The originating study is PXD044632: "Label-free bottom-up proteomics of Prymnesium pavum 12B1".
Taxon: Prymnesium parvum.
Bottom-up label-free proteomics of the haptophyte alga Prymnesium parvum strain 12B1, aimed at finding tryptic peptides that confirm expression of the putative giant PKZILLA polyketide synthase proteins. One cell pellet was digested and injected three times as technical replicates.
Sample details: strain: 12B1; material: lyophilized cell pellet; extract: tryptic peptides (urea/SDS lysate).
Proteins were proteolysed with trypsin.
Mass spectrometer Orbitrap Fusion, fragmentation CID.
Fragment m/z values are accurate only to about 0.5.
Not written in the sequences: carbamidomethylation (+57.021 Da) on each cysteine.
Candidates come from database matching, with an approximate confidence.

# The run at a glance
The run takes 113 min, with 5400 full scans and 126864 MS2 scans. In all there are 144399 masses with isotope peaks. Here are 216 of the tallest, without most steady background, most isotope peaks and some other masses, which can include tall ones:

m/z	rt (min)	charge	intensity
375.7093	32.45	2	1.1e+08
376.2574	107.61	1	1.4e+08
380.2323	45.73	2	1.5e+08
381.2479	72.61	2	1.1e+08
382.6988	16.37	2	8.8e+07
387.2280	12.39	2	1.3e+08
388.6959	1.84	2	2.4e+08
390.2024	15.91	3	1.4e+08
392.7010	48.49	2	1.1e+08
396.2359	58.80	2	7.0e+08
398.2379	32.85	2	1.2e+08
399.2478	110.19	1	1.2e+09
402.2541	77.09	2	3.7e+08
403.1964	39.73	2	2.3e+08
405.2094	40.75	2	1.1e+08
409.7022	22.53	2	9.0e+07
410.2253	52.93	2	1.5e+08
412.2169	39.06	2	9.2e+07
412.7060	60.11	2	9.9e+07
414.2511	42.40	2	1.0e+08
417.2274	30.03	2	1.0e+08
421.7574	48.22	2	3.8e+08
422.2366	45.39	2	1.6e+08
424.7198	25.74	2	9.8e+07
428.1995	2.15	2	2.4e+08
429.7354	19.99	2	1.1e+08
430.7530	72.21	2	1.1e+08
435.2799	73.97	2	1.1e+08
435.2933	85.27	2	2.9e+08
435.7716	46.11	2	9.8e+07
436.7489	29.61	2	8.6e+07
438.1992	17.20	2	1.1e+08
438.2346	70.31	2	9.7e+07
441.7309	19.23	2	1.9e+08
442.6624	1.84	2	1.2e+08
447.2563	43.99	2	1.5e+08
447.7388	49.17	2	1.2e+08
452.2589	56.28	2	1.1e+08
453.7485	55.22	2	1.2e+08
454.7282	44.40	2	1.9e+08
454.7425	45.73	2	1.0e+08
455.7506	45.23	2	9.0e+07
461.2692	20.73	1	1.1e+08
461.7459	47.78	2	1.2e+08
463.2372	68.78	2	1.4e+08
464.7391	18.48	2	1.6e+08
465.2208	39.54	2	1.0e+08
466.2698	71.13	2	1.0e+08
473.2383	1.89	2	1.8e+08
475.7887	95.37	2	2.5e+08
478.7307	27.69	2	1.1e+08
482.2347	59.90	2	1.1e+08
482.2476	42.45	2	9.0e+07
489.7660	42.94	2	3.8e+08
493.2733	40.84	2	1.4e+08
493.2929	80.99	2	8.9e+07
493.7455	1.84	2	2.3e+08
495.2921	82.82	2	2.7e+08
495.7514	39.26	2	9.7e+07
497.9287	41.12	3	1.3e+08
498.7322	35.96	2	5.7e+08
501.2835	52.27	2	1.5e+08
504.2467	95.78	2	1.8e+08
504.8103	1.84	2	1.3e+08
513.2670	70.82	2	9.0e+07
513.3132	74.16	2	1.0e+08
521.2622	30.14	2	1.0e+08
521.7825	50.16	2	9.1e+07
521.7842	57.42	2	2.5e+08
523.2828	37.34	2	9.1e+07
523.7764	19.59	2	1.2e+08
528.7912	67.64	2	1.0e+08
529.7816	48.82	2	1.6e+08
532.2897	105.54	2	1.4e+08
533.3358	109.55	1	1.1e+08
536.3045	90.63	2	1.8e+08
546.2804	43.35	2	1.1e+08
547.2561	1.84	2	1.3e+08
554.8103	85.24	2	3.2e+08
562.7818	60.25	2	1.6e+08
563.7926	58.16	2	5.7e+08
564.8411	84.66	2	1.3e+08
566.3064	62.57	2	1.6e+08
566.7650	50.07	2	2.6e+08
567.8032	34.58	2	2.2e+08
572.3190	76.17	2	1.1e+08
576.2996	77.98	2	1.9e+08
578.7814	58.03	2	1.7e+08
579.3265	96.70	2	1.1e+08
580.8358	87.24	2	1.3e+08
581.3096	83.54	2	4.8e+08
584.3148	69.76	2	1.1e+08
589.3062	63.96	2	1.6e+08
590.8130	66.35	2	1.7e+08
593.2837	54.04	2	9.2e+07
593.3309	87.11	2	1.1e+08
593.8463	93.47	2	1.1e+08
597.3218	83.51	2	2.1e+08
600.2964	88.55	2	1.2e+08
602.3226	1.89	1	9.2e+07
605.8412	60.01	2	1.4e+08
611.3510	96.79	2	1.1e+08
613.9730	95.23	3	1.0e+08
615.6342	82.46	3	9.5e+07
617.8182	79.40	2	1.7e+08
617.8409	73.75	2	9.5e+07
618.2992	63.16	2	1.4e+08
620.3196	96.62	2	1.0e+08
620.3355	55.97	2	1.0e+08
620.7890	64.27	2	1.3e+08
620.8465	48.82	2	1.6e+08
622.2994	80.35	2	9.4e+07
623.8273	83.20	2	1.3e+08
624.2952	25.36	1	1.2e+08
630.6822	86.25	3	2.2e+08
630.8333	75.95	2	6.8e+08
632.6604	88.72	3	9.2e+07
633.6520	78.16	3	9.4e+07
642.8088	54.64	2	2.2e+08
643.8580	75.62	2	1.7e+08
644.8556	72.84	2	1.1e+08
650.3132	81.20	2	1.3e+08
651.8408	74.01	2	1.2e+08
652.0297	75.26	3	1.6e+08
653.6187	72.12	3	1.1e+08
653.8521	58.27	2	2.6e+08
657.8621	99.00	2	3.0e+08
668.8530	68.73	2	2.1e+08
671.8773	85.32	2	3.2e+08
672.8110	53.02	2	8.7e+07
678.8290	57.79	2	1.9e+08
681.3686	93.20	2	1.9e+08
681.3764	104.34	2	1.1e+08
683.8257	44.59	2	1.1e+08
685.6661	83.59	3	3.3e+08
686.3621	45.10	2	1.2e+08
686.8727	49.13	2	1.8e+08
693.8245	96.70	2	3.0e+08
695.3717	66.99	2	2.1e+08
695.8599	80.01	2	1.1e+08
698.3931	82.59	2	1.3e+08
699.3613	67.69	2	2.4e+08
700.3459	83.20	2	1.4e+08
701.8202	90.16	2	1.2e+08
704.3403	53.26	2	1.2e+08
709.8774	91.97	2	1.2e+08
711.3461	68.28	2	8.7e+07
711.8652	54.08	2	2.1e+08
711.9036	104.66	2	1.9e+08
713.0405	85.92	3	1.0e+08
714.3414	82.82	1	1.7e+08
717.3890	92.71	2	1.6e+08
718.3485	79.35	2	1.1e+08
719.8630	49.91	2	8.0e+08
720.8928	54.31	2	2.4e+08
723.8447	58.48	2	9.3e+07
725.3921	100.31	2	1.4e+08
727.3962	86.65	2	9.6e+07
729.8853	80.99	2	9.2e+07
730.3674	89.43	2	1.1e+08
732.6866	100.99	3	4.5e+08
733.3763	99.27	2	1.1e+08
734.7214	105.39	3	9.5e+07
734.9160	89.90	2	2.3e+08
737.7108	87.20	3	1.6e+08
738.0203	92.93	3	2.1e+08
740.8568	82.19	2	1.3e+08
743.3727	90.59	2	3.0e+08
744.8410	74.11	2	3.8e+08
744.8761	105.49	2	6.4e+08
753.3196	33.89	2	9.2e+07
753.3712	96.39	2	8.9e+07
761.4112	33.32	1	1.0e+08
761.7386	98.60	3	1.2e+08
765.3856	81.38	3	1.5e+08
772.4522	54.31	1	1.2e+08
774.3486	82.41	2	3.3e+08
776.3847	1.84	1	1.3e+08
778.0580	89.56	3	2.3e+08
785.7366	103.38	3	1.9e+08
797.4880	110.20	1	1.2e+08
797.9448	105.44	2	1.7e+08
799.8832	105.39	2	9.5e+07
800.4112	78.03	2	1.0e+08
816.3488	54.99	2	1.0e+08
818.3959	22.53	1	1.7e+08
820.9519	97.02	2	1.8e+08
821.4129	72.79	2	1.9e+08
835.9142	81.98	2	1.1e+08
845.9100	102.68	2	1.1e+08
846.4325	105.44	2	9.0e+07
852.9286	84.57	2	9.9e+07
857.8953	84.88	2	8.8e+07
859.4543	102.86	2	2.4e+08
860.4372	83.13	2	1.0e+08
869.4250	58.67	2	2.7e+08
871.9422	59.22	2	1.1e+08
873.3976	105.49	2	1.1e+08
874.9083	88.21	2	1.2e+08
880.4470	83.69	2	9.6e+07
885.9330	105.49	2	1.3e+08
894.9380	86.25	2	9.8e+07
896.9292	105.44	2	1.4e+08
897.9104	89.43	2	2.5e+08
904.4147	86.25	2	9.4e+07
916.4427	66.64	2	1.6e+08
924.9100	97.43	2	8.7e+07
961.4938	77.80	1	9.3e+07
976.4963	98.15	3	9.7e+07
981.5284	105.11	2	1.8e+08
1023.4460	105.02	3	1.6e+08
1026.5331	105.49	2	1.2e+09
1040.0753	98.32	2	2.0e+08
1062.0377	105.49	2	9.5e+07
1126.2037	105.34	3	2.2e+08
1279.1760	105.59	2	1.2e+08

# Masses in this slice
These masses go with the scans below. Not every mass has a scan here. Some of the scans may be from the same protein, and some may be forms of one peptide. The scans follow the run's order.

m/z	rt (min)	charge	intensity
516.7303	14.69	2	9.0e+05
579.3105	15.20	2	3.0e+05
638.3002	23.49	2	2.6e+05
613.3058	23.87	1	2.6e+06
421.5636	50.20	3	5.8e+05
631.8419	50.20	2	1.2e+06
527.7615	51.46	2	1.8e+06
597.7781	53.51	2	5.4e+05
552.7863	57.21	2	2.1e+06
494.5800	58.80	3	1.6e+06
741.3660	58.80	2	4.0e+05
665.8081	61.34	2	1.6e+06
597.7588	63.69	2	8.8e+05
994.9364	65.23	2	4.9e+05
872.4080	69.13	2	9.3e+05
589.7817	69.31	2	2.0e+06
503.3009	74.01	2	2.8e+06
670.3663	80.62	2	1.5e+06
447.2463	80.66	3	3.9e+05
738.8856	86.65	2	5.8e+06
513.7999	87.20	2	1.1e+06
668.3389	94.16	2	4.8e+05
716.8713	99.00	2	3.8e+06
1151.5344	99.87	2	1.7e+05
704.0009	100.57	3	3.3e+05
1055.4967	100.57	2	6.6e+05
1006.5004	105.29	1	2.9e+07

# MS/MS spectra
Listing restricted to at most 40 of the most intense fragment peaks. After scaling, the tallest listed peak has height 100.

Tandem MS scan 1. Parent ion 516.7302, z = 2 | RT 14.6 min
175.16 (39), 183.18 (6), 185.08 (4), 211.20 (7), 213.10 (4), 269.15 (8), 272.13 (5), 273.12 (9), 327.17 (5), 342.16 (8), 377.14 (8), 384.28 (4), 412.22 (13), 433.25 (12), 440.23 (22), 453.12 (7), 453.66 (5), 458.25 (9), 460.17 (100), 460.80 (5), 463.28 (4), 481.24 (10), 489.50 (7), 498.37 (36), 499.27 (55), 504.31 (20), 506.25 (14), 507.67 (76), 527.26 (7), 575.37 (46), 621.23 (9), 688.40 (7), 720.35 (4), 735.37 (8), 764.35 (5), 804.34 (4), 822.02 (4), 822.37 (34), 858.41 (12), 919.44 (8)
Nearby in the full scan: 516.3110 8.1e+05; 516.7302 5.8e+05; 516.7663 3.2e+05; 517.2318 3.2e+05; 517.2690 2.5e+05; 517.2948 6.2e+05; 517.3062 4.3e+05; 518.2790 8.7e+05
Labelled peaks:
175.16  y1
183.18  a2
211.20  b2
272.13  y2-H2O
273.12  y2-NH3
377.14  y3
384.28  a4
412.22  b4
460.17  y8^2+
506.25  y4
507.67  prec-H2O^2+
527.26  b5
621.23  y5
735.37  y6
804.34  y7-H2O
822.37  y7
858.41  b8
919.44  y8
Peptide call: LPSNDESDR
Confidence: very high, 99%

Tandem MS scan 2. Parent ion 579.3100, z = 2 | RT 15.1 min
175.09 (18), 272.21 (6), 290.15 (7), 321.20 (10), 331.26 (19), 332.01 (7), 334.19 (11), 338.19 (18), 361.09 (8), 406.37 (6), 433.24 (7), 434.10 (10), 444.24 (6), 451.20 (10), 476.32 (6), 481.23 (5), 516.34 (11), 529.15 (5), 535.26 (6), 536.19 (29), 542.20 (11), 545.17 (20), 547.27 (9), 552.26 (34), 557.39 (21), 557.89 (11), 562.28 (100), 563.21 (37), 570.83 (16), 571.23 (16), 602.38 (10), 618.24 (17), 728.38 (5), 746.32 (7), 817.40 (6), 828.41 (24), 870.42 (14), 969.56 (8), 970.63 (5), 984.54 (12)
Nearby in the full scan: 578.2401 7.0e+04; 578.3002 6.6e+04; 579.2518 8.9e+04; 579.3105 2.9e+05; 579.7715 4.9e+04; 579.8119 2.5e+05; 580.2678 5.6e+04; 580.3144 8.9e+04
Labelled peaks: none made
Peptide call: no confident match

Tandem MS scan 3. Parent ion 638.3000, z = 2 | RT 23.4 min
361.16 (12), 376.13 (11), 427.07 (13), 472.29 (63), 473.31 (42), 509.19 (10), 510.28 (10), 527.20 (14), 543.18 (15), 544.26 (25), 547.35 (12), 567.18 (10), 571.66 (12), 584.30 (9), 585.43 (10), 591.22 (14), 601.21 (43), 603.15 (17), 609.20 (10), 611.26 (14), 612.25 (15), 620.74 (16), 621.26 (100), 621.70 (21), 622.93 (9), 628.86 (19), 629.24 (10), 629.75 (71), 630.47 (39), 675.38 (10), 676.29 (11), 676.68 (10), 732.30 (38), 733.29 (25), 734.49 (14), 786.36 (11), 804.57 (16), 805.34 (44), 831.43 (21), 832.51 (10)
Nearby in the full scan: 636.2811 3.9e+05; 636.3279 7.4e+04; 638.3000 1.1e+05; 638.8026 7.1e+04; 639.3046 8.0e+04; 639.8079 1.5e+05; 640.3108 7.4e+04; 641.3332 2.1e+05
Labelled peaks:
472.29  y4
544.26  b6
584.30  y5-NH3
601.21  y5
629.24  prec-H2O^2+
675.38  b7
732.30  y6
786.36  b8-H2O
831.43  y7
832.51  y7 isotope
Peptide call: GGTTQVMEPNNK
Confidence: high, 90%

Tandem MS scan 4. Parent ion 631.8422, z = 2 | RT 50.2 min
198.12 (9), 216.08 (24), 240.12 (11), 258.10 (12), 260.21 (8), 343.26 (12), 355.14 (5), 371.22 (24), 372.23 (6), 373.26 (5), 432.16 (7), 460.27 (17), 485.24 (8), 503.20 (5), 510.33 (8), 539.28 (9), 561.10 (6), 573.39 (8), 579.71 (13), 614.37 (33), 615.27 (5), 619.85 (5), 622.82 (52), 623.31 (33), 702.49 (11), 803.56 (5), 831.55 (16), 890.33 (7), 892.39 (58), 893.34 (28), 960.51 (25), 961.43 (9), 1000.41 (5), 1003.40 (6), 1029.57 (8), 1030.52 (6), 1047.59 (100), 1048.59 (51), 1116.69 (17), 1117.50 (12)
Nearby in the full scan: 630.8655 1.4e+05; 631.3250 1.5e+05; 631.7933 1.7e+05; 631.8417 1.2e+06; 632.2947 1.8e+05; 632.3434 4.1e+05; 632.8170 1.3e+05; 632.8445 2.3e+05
Labelled peaks:
198.12  b2-H2O
216.08  b2
260.21  y2
432.16  b4
460.27  y4
573.39  y5
622.82  prec-H2O^2+
702.49  y6
803.56  b7
831.55  y7
890.33  b8
960.51  y8
961.43  y8 isotope
1003.40  b9
1029.57  y9-H2O
1047.59  y9
1048.59  y9 isotope
1116.69  b10
1117.50  b10 isotope
Peptide call: SKSEEEISLLK
Confidence: very high, 99%

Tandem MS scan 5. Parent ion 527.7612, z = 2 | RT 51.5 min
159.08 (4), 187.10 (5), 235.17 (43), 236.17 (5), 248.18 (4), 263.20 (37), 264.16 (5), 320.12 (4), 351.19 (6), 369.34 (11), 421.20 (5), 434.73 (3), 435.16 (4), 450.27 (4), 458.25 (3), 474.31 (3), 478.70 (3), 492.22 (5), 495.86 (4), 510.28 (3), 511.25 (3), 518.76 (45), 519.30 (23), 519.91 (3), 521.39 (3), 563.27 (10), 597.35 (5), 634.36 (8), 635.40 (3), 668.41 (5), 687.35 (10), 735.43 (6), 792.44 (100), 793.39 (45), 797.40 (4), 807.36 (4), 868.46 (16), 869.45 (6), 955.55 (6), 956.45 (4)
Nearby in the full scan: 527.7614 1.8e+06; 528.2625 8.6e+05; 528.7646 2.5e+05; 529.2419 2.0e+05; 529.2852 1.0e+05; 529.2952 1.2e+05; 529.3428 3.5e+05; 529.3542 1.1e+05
Labelled peaks:
159.08  imm. W
235.17  a2
248.18  y2
263.20  b2
320.12  b3
421.20  b4
474.31  b5-H2O
492.22  b5
518.76  prec-H2O^2+
563.27  y4
634.36  y5
635.40  y5 isotope
735.43  y6
792.44  y7
793.39  y7 isotope
807.36  b7
955.55  y8
956.45  y8 isotope
Peptide call: VYGTAWETK
Confidence: very high, 99%

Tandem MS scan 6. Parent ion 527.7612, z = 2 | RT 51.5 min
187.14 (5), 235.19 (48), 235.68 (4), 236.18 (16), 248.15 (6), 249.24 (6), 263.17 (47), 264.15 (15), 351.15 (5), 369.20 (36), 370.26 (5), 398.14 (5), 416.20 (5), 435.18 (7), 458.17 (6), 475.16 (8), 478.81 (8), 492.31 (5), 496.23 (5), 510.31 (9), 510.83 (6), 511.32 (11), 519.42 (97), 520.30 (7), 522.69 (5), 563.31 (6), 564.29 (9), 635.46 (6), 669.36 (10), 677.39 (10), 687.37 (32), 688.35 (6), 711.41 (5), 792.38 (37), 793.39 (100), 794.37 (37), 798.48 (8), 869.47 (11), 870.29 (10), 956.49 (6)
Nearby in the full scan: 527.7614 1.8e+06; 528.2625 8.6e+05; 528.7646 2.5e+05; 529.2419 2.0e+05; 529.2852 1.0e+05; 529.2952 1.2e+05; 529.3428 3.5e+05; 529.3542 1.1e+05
The same precursor as scan 5 and at about the same time. Recurring here: scan 5's b2, b5, y2, y4 and y7.
Labelled peaks:
235.19  a2
248.15  y2
263.17  b2
492.31  b5
563.31  y4
792.38  y7
Peptide call: VYGTAWETK
Confidence: high, 90%

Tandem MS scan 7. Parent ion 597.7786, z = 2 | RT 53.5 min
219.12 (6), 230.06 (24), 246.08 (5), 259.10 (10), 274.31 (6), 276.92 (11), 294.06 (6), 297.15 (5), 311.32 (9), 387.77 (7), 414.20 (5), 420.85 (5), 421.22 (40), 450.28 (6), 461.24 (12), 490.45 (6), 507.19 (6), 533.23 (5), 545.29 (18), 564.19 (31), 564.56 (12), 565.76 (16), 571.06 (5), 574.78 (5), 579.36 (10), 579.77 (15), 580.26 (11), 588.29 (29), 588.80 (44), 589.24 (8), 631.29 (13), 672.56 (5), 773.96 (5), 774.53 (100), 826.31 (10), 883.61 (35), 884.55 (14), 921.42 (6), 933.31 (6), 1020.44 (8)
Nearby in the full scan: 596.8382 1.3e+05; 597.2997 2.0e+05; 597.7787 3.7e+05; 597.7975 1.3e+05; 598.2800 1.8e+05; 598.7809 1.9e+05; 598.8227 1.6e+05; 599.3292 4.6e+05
Labelled peaks:
274.31  b3
387.77  y8^2+
421.22  b4
450.28  y4
461.24  y9^2+
507.19  y5
545.29  y11-H2O^2+
564.19  y6
588.80  prec-H2O^2+
631.29  b6
774.53  y8
1020.44  b11
Peptide call: SGEM[Oxidation]PLGGGFAR
Confidence: very high, 99%

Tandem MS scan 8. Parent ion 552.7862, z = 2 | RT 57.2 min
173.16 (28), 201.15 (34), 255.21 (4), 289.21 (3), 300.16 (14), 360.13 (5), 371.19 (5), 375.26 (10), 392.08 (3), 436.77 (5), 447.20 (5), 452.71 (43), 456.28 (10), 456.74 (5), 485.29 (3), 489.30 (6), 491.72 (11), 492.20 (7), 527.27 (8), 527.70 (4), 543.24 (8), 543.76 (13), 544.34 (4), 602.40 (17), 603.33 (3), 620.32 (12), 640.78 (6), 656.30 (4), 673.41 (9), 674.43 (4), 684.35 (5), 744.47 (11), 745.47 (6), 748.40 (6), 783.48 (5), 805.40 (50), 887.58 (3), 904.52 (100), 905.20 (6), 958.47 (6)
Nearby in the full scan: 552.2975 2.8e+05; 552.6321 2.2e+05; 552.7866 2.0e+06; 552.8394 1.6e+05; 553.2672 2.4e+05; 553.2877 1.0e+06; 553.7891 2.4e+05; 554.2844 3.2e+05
Labelled peaks:
173.16  a2
201.15  b2
289.21  y3
300.16  b3
360.13  y4
452.71  y9^2+
485.29  b5
489.30  y5
543.76  prec-H2O^2+
602.40  y6-H2O
620.32  y6
748.40  y7
805.40  y8
904.52  y9
958.47  b10
Peptide call: TVVGQMEAAAK
Confidence: very high, 99%

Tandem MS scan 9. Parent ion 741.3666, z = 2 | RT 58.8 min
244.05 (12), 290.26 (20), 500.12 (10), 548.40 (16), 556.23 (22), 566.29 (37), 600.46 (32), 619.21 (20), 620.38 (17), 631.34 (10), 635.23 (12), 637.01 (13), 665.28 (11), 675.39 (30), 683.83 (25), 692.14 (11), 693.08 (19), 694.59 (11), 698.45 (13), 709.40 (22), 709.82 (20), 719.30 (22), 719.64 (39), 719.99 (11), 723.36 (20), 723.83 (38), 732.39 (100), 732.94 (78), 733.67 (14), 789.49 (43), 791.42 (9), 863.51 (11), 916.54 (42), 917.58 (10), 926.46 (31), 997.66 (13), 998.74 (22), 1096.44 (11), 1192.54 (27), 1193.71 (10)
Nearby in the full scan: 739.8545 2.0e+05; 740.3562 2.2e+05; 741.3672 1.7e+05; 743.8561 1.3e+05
Labelled peaks:
244.05  b2
290.26  y2
556.23  b5
619.21  y5
665.28  a6
675.39  b6-H2O
683.83  y12^2+
693.08  b6
789.49  y7
863.51  b8
926.46  y8
997.66  y9
1192.54  b11
1193.71  b11 isotope
Peptide call: DQLQAHGITIDDR
Confidence: very high, 99%

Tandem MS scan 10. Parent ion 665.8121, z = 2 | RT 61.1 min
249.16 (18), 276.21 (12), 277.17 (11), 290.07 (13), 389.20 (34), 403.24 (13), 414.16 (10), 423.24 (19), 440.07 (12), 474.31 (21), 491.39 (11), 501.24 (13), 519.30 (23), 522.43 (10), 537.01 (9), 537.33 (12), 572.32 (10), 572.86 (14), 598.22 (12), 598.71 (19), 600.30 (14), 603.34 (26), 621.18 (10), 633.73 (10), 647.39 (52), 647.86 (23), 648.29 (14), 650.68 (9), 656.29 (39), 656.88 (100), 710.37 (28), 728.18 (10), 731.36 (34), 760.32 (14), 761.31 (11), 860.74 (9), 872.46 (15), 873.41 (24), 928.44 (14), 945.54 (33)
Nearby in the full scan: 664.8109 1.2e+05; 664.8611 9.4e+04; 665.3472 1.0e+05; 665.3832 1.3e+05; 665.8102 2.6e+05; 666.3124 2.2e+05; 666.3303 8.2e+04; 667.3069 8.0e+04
Labelled peaks:
290.07  y2
403.24  y3
474.31  y4
501.24  b5
537.33  y9^2+
572.32  a6
572.86  y10^2+
600.30  b6
603.34  y5
656.88  prec-H2O^2+
710.37  b7-H2O
731.36  y6
928.44  b9
945.54  y8
Peptide call: ADAQDVQEALDR
Confidence: very high, 99%

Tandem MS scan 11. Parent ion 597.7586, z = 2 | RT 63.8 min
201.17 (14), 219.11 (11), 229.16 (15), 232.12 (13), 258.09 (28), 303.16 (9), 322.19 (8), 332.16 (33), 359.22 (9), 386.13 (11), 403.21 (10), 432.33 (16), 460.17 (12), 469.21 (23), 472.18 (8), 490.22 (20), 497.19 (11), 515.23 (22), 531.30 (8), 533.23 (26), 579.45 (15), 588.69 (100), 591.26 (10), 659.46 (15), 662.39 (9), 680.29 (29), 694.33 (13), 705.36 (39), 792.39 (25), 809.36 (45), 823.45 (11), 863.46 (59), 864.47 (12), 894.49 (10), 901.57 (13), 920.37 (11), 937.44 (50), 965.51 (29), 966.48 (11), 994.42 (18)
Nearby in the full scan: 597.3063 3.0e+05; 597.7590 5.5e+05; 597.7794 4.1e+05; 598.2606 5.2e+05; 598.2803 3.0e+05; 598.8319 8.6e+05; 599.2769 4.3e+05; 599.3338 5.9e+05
Labelled peaks:
232.12  y2
258.09  b2
303.16  y3
386.13  b3
469.21  y8^2+
497.19  b4-H2O
515.23  b4
533.23  y5
588.69  prec-H2O^2+
662.39  b5
680.29  y6
809.36  y7
920.37  y8-NH3
937.44  y8
Peptide call: AWQEFDDAGR
Confidence: very high, 99%

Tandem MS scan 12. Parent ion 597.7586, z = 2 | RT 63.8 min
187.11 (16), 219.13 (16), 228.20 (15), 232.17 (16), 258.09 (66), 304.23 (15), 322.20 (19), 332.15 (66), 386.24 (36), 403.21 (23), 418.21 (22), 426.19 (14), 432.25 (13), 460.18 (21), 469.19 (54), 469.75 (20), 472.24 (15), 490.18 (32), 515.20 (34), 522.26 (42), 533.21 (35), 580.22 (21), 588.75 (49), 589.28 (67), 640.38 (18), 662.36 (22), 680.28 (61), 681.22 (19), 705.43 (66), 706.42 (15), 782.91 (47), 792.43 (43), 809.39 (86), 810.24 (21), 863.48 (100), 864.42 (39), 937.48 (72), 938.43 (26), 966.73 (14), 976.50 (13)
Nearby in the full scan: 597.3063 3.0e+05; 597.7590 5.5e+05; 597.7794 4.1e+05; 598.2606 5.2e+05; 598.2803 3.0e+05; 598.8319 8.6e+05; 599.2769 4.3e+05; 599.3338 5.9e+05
The same precursor as scan 11 and at about the same time. Recurring here: that scan's b4, b5, y2, y5, y6, y7, y8 and y8^2+.
Labelled peaks:
232.17  y2
258.09  b2
386.24  b3
418.21  y4
460.18  y8-H2O^2+
469.19  y8^2+
515.20  b4
533.21  y5
588.75  prec-H2O^2+
662.36  b5
680.28  y6
681.22  y6 isotope
809.39  y7
810.24  y7 isotope
937.48  y8
938.43  y8 isotope
Peptide call: AWQEFDDAGR
Confidence: very high, 99%

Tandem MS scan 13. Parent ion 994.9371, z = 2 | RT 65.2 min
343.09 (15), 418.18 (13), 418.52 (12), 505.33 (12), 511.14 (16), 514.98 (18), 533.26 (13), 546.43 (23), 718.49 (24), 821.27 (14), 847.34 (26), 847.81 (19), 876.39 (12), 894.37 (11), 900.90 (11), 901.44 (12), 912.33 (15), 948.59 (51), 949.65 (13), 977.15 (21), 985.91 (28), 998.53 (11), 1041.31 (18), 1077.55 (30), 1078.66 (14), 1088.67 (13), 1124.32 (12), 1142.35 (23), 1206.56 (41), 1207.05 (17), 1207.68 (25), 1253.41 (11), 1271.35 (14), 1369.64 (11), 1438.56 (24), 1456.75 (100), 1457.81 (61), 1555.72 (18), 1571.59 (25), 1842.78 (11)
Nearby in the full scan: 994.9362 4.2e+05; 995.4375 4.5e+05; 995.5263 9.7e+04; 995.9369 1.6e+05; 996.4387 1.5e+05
Labelled peaks:
418.18  y4
505.33  a5
533.26  b5
546.43  y5
718.49  y7
847.34  y8
894.37  b8-H2O
912.33  b8
948.59  y9
949.65  y9 isotope
985.91  prec-H2O^2+
1041.31  b9
1077.55  y10
1078.66  y10 isotope
1124.32  b10-H2O
1142.35  b10
1206.56  y11
1253.41  b11-H2O
1271.35  b11
1369.64  y12
1438.56  y13-H2O
1456.75  y13
1457.81  y13 isotope
1555.72  y14
1571.59  b14
1842.78  b17
Peptide call: GDCTVSYEETETAQSAIK
Confidence: very high, 99%

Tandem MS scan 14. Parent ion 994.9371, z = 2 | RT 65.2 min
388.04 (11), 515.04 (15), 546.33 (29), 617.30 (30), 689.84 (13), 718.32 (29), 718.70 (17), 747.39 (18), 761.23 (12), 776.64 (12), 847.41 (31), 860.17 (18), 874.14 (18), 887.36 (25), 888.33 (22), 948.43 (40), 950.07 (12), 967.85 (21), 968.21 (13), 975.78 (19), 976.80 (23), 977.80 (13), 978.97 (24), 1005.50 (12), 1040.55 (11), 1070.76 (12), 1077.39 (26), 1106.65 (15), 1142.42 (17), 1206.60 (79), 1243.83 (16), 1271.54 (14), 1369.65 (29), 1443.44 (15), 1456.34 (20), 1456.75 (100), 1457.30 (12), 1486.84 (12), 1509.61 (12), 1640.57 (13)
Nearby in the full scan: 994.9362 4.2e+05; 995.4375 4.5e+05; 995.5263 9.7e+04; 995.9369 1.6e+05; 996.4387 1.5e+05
The same precursor as scan 13 and at about the same time. Recurring here: that scan's y5, y7, y8, y9, y10, y11, y12 and y13.
Labelled peaks:
515.04  b5-H2O
546.33  y5
617.30  y6
718.32  y7
847.41  y8
948.43  y9
1077.39  y10
1142.42  b10
1206.60  y11
1271.54  b11
1369.65  y12
1443.44  b13
1456.75  y13
1640.57  b15-H2O
Peptide call: GDCTVSYEETETAQSAIK
Confidence: very high, 99%

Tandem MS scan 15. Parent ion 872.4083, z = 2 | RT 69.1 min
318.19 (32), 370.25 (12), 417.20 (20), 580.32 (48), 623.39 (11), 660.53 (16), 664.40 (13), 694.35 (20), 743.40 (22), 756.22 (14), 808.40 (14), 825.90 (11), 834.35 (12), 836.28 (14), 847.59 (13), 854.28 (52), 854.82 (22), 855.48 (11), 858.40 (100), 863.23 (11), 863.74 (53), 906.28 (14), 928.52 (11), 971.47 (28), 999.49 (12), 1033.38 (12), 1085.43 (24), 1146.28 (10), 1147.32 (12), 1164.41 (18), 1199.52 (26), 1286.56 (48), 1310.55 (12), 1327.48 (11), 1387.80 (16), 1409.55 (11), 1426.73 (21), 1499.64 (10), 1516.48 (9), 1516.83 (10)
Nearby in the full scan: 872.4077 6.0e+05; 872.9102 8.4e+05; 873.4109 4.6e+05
Labelled peaks:
318.19  y3
417.20  y4
580.32  y5
694.35  y12^2+
743.40  y6
756.22  b7-NH3
858.40  y7
863.74  prec-H2O^2+
971.47  y8
1085.43  y9
1164.41  b10
1199.52  y10
1286.56  y11
1310.55  b11-NH3
1327.48  b11
1387.80  y12
1409.55  b12-NH3
1426.73  b12
1499.64  y13-NH3
1516.83  y13
Peptide call: INETSNNIDYYVNGK
Confidence: very high, 99%

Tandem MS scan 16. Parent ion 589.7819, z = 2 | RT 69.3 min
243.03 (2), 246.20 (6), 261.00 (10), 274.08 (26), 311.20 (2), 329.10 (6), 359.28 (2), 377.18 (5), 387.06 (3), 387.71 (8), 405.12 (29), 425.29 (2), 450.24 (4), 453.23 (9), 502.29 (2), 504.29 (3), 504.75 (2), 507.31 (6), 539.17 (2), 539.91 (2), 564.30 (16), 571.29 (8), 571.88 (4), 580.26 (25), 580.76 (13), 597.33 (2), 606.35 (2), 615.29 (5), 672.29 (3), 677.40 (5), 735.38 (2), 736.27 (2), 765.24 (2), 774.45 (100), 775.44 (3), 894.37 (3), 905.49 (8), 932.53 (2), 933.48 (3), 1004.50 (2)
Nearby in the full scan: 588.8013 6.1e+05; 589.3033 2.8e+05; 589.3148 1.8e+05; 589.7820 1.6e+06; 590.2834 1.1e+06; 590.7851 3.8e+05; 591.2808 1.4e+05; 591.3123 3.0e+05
Against scan 7, this peptide measures about 15.99 Da lighter. Shared peaks include scan 7's b3, y4, y5, y6, y8 and y8^2+. Shifted by that mass, divided by the ion's charge: scan 7's b4 to 405.12, b6 to 615.29, b11 to 1004.50, y9^2+ to 453.23.
Labelled peaks:
274.08  b3
377.18  a4
387.06  b4-H2O
387.71  y8^2+
405.12  b4
450.24  y4
453.23  y9^2+
502.29  b5
507.31  y5
564.30  y6
580.76  prec-H2O^2+
597.33  b6-H2O
615.29  b6
672.29  b7
677.40  y7
774.45  y8
775.44  y8 isotope
905.49  y9
933.48  b10
1004.50  b11
Peptide call: SGEMPLGGGFAR
Confidence: very high, 99%

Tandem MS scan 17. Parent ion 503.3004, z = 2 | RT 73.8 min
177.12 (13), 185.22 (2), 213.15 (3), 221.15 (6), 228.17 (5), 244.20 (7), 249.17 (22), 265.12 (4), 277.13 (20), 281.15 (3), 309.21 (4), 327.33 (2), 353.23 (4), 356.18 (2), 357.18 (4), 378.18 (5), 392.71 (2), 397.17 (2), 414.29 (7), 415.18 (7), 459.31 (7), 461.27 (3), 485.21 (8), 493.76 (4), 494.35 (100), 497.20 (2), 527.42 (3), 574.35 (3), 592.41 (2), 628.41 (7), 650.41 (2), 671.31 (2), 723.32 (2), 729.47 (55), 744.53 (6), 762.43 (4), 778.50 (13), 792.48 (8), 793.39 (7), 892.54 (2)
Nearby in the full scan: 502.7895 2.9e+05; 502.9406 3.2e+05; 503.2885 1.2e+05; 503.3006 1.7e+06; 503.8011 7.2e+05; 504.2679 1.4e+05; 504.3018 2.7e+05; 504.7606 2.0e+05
Labelled peaks:
244.20  y2
249.17  a2
277.13  b2
357.18  y3
378.18  b3
414.29  y4
461.27  b4-H2O
494.35  prec-H2O^2+
527.42  y5
574.35  b5-H2O
592.41  b5
628.41  y6
729.47  y7
744.53  b7-H2O
762.43  b7
Peptide call: LYTTIGLPK
Confidence: very high, 99%

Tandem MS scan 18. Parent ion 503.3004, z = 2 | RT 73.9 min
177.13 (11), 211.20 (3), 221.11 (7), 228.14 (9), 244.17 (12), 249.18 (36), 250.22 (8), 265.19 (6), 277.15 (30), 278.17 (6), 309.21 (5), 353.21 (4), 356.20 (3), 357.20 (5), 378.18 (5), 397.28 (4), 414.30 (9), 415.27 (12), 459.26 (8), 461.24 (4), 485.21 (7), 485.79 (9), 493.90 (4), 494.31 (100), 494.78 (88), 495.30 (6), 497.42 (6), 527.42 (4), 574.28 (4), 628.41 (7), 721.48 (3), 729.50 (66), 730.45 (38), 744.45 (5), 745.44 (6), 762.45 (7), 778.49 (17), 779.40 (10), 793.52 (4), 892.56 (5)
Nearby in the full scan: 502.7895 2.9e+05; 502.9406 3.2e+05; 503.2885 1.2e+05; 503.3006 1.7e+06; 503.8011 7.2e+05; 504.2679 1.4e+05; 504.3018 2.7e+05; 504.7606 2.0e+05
The same precursor as scan 17 and at about the same time. Shared peaks include scan 17's b3, b7, y2, y3, y4, y5, y6 and y7.
Labelled peaks:
244.17  y2
249.18  a2
277.15  b2
357.20  y3
378.18  b3
397.28  y4-NH3
414.30  y4
461.24  b4-H2O
494.31  prec-H2O^2+
527.42  y5
574.28  b5-H2O
628.41  y6
729.50  y7
730.45  y7 isotope
744.45  b7-H2O
745.44  b7-NH3
762.45  b7
892.56  y8
Peptide call: LYTTIGLPK
Confidence: very high, 99%

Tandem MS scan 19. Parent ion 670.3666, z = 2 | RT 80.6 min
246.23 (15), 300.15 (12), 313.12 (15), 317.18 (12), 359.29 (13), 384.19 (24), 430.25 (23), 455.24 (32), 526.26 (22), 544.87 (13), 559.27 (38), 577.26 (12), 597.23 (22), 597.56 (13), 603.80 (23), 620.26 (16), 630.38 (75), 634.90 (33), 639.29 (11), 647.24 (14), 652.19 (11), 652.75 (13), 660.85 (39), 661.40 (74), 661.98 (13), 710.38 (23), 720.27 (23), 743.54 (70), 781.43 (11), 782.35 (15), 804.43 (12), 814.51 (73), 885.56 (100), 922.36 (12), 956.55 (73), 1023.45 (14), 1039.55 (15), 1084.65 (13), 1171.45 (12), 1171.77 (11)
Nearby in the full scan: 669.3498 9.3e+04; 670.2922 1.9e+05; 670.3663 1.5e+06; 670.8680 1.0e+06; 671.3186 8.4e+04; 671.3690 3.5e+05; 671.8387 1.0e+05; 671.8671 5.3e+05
Labelled peaks:
246.23  y2
300.15  y3-NH3
317.18  y3
384.19  b4
430.25  y4
455.24  b5
526.26  b6
559.27  y5
597.23  b7
630.38  y6
634.90  y13^2+
661.40  prec-H2O^2+
710.38  b8
743.54  y7
781.43  b9
814.51  y8
885.56  y9
956.55  y10
1023.45  b11
1084.65  y11
1171.77  y12
Peptide call: APSQAAALAELAAR
Confidence: very high, 99%

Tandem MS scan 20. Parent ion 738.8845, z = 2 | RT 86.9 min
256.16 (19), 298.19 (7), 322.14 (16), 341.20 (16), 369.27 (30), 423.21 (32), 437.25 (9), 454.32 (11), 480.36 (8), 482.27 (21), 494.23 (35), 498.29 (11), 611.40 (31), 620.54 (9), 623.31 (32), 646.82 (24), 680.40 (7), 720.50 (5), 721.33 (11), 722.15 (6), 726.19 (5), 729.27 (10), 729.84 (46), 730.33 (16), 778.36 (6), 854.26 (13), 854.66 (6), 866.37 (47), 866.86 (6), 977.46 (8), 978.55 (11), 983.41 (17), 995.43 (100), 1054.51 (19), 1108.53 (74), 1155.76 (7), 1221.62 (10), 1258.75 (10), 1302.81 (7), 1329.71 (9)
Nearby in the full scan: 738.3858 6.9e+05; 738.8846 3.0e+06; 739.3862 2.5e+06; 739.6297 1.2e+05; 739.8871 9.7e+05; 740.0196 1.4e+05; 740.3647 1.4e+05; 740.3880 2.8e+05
Labelled peaks:
256.16  b3
322.14  y2
341.20  a4
369.27  b4
423.21  y3
454.32  a5
482.27  b5
494.23  y4
498.29  y8^2+
611.40  b6
623.31  y5
646.82  y11^2+
720.50  y6-H2O
721.33  y6-NH3 or b7-H2O
729.84  prec-H2O^2+
866.37  y7
977.46  y8-H2O
983.41  b9
995.43  y8
1054.51  b10
1108.53  y9
1155.76  b11
1221.62  y10
1302.81  b12
Peptide call: LAALLEQDEATFR
Confidence: very high, 99%

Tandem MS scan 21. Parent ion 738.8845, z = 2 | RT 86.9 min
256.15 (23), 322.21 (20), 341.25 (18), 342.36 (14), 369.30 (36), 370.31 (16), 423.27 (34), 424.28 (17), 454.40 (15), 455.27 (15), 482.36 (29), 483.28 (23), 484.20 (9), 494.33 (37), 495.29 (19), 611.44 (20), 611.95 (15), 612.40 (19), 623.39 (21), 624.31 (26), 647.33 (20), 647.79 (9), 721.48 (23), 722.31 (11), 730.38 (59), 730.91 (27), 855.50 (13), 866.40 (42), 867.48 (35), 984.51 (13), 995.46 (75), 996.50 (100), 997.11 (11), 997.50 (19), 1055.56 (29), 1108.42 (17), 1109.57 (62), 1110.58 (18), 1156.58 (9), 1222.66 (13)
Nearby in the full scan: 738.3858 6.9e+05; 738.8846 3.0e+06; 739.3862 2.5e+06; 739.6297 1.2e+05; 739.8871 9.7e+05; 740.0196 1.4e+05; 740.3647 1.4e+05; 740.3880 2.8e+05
Same precursor as scan 20 and at about the same time. Shared peaks include that scan's b6, y2, y3, y4, y5, y7, y8 and y9.
Labelled peaks:
256.15  b3
322.21  y2
341.25  a4
369.30  b4
423.27  y3
454.40  a5
482.36  b5
494.33  y4
611.44  b6
623.39  y5
721.48  b7-H2O
722.31  b7-H2O isotope
730.38  prec-H2O^2+
866.40  y7
995.46  y8
1108.42  y9
Peptide call: LAALLEQDEATFR
Confidence: very high, 99%

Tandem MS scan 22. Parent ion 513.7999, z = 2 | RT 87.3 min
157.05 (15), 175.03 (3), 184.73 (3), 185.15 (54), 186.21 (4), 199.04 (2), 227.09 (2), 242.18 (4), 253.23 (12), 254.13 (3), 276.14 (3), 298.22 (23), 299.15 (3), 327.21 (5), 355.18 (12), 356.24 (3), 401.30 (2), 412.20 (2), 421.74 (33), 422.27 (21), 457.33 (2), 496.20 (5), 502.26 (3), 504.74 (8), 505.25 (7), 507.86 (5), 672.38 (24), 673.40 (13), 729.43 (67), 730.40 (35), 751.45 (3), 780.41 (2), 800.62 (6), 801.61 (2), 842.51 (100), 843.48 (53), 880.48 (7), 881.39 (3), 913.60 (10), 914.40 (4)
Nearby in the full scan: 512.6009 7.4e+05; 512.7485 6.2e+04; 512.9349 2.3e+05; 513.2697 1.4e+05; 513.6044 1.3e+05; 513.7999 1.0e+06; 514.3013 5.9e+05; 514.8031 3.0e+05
Labelled peaks:
157.05  a2
185.15  b2
276.14  y2
298.22  b3
327.21  a4
355.18  b4
356.24  b4 isotope
421.74  y7^2+
672.38  y5
673.40  y5 isotope
729.43  y6
730.40  y6 isotope
751.45  b7
842.51  y7
843.48  y7 isotope
880.48  b8
881.39  b8 isotope
913.60  y8
Peptide call: IAIGPWIEK
Confidence: very high, 99%

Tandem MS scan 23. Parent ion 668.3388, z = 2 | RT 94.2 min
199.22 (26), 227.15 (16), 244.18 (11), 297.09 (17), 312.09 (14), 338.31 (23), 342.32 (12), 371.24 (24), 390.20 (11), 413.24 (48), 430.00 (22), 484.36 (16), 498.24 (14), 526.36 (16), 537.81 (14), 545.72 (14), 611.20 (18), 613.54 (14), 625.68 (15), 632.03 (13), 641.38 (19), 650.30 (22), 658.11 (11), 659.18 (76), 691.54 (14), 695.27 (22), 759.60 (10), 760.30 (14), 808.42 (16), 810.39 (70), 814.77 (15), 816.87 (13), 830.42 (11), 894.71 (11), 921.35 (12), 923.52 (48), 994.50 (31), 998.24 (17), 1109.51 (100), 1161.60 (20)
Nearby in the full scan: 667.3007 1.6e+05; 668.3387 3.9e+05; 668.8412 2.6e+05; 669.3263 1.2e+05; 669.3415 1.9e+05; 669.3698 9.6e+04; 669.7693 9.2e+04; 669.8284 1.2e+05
Labelled peaks:
199.22  a2
227.15  b2
338.31  y2
342.32  b3
413.24  b4
526.36  b5
641.38  b6
659.18  prec-H2O^2+
695.27  y5
810.39  y6
923.52  y7
994.50  y8
1109.51  y9
1161.60  b10
Peptide call: LLDALDDELYR
Confidence: very high, 99%

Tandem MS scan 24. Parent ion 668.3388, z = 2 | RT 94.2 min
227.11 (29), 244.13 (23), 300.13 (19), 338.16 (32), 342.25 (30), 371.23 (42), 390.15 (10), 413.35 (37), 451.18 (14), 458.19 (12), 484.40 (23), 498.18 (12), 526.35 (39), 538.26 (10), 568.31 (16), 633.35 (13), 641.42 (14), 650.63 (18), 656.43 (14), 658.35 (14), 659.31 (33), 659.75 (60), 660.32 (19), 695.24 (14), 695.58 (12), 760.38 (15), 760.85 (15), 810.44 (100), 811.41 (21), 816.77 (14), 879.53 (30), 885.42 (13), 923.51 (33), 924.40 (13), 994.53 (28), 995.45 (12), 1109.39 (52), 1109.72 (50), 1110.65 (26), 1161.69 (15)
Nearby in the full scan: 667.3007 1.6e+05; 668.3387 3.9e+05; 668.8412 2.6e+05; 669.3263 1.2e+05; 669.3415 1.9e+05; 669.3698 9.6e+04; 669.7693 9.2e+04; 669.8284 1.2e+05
The same precursor as scan 23 and at about the same time. The peaks in common include scan 23's b6, b10, y2, y5, y6, y7, y8 and y9.
Labelled peaks:
227.11  b2
338.16  y2
342.25  b3
413.35  b4
451.18  y3
526.35  b5
641.42  b6
659.75  prec-H2O^2+
695.24  y5
810.44  y6
811.41  y6 isotope
885.42  b8
923.51  y7
924.40  y7 isotope
994.53  y8
995.45  y8 isotope
1109.39  y9
1161.69  b10
Peptide call: LLDALDDELYR
Confidence: very high, 99%

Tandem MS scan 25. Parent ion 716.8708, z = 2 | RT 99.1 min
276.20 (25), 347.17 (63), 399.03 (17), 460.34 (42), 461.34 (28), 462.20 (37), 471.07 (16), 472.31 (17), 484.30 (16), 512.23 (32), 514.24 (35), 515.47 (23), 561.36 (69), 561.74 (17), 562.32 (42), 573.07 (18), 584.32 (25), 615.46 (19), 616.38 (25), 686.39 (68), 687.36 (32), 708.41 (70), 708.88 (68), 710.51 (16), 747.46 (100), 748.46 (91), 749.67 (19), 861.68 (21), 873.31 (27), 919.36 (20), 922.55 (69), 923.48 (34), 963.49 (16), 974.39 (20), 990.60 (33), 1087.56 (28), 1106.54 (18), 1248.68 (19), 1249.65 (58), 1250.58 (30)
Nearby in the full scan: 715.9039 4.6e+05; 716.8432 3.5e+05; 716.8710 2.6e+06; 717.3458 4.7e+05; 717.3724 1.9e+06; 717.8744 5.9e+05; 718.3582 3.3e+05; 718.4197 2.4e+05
Labelled peaks:
276.20  y2
347.17  y3
460.34  y4
561.36  y5
686.39  b7
687.36  b7 isotope
747.46  y6
1087.56  y9-NH3
1248.68  y11
Peptide call: AIGSDEIWTLATR
Confidence: very high, 99%

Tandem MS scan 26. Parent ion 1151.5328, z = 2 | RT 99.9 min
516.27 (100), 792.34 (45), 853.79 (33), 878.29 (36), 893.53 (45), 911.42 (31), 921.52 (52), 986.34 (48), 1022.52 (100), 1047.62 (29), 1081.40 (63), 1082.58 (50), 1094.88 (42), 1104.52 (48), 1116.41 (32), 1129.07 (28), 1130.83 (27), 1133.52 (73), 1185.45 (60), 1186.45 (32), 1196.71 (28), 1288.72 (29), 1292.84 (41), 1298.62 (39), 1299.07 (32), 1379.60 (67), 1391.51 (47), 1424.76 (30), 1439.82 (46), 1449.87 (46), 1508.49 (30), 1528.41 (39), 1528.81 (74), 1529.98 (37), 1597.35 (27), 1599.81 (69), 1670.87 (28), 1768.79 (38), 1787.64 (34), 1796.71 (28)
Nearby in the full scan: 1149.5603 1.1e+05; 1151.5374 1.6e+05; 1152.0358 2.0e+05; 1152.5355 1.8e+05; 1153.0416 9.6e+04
Labelled peaks:
516.27  y5
792.34  y7
893.53  y8
986.34  b10-H2O
1022.52  y9
1185.45  y10
1186.45  y10 isotope
1298.62  y11
1391.51  b13-H2O
1528.81  y13
1529.98  y13 isotope
1599.81  y14
1670.87  y15
1768.79  b16-H2O
Peptide call: SEETNAAATELYETYLGPQSK
Confidence: high, 90%

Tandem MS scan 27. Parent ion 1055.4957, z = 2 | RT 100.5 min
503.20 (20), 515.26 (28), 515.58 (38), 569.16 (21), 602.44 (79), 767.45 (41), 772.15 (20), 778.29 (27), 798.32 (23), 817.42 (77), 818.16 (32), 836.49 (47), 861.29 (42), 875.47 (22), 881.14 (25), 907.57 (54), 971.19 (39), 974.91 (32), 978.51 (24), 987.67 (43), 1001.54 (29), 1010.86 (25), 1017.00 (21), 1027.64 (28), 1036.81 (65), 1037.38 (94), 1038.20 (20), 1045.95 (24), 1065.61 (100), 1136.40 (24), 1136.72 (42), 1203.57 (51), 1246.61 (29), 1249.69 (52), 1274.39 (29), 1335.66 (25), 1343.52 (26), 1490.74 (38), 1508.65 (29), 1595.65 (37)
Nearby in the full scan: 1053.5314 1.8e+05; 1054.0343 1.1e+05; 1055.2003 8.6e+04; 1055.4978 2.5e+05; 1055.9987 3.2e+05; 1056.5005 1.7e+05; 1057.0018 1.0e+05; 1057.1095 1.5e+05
Labelled peaks:
515.58  y5
569.16  y12^2+
602.44  y6
817.42  y17^2+
836.49  y8
861.29  b8
907.57  y9
978.51  y10
1027.64  b10-H2O
1065.61  y11
1136.72  y12
1203.57  b12
1246.61  a13
1249.69  y13
1274.39  b13
1343.52  b14-H2O
1490.74  b15-H2O
1508.65  b15
1595.65  b16
Peptide call: VFDDPDGDLASAASFSPGTLK
Confidence: high, 90%

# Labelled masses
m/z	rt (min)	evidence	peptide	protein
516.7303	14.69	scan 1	LPSNDESDR	threonine--tRNA ligase (A0AB34K016)
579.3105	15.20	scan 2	unassigned	-
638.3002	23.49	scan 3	GGTTQVMEPNNK	cGMP-dependent protein kinase (A0AB34KDC2)
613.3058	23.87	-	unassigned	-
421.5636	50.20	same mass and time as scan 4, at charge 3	SKSEEEISLLK	Eukaryotic translation initiation factor 3 subunit L (A0AB34K781)
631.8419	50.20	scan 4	SKSEEEISLLK	Eukaryotic translation initiation factor 3 subunit L (A0AB34K781)
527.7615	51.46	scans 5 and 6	VYGTAWETK	threonine--tRNA ligase (A0AB34K016)
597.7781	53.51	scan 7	SGEM[Oxidation]PLGGGFAR	RRM domain-containing protein (A0AB34IBY3)
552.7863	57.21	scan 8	TVVGQMEAAAK	threonine--tRNA ligase (A0AB34K016)
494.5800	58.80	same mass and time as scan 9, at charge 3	DQLQAHGITIDDR	RRM domain-containing protein (A0AB34IBY3)
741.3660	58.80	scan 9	DQLQAHGITIDDR	RRM domain-containing protein (A0AB34IBY3)
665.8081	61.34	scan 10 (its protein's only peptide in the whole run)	ADAQDVQEALDR	C1q domain-containing protein (A0AB34JA71) (rests on one peptide)
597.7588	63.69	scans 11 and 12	AWQEFDDAGR	NADPH-dependent FMN reductase-like domain-containing protein (A0AB34IL34)
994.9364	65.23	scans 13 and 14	GDCTVSYEETETAQSAIK	RRM domain-containing protein (A0AB34IBY3)
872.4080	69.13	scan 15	INETSNNIDYYVNGK	Heterokaryon incompatibility domain-containing protein (A0AB34JSL2)
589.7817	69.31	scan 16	SGEMPLGGGFAR	RRM domain-containing protein (A0AB34IBY3)
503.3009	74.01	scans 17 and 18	LYTTIGLPK	Eukaryotic translation initiation factor 3 subunit L (A0AB34K781)
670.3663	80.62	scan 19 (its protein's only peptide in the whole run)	APSQAAALAELAAR	Uncharacterized protein (A0AB34IHM2) (rests on one peptide)
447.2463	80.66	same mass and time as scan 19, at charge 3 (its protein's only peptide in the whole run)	APSQAAALAELAAR	Uncharacterized protein (A0AB34IHM2) (rests on one peptide)
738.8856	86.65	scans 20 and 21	LAALLEQDEATFR	Eukaryotic translation initiation factor 3 subunit L (A0AB34K781)
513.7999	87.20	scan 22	IAIGPWIEK	threonine--tRNA ligase (A0AB34K016)
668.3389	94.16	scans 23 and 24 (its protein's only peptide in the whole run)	LLDALDDELYR	WW domain-containing protein (A0AB34KAD1) (rests on one peptide)
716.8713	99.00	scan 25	AIGSDEIWTLATR	threonine--tRNA ligase (A0AB34K016)
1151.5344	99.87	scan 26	SEETNAAATELYETYLGPQSK	cGMP-dependent protein kinase (A0AB34KDC2)
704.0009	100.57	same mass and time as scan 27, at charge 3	VFDDPDGDLASAASFSPGTLK	NADPH-dependent FMN reductase-like domain-containing protein (A0AB34IL34)
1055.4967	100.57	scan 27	VFDDPDGDLASAASFSPGTLK	NADPH-dependent FMN reductase-like domain-containing protein (A0AB34IL34)
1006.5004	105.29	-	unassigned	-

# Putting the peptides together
- Scans 1, 5, 6, 8, 22 and 25: 5 peptides of threonine--tRNA ligase (AB1Y20_015389, A0AB34K016). These scans cover residues 70-78, 103-111, 233-241, 444-456 and 644-654 of its 668 residues.
- Scans 3 and 26: 2 peptides of cGMP-dependent protein kinase (AB1Y20_001430, A0AB34KDC2). These scans cover residues 428-439 and 656-676 of its 1133 residues.
- Scans 4, 17, 18, 20 and 21: 3 peptides of Eukaryotic translation initiation factor 3 subunit L (AB1Y20_000897, A0AB34K781). These scans cover residues 187-197 and 447-468 of its 538 residues.
- Scans 7, 9, 13, 14 and 16: 3 peptides of RRM domain-containing protein (AB1Y20_016553, A0AB34IBY3). These scans cover residues 127-139, 150-161 and 228-245 of its 287 residues.
- Scans 11, 12 and 27: 2 peptides of NADPH-dependent FMN reductase-like domain-containing protein (AB1Y20_013291, A0AB34IL34). These scans cover residues 100-120 and 266-275 of its 341 residues.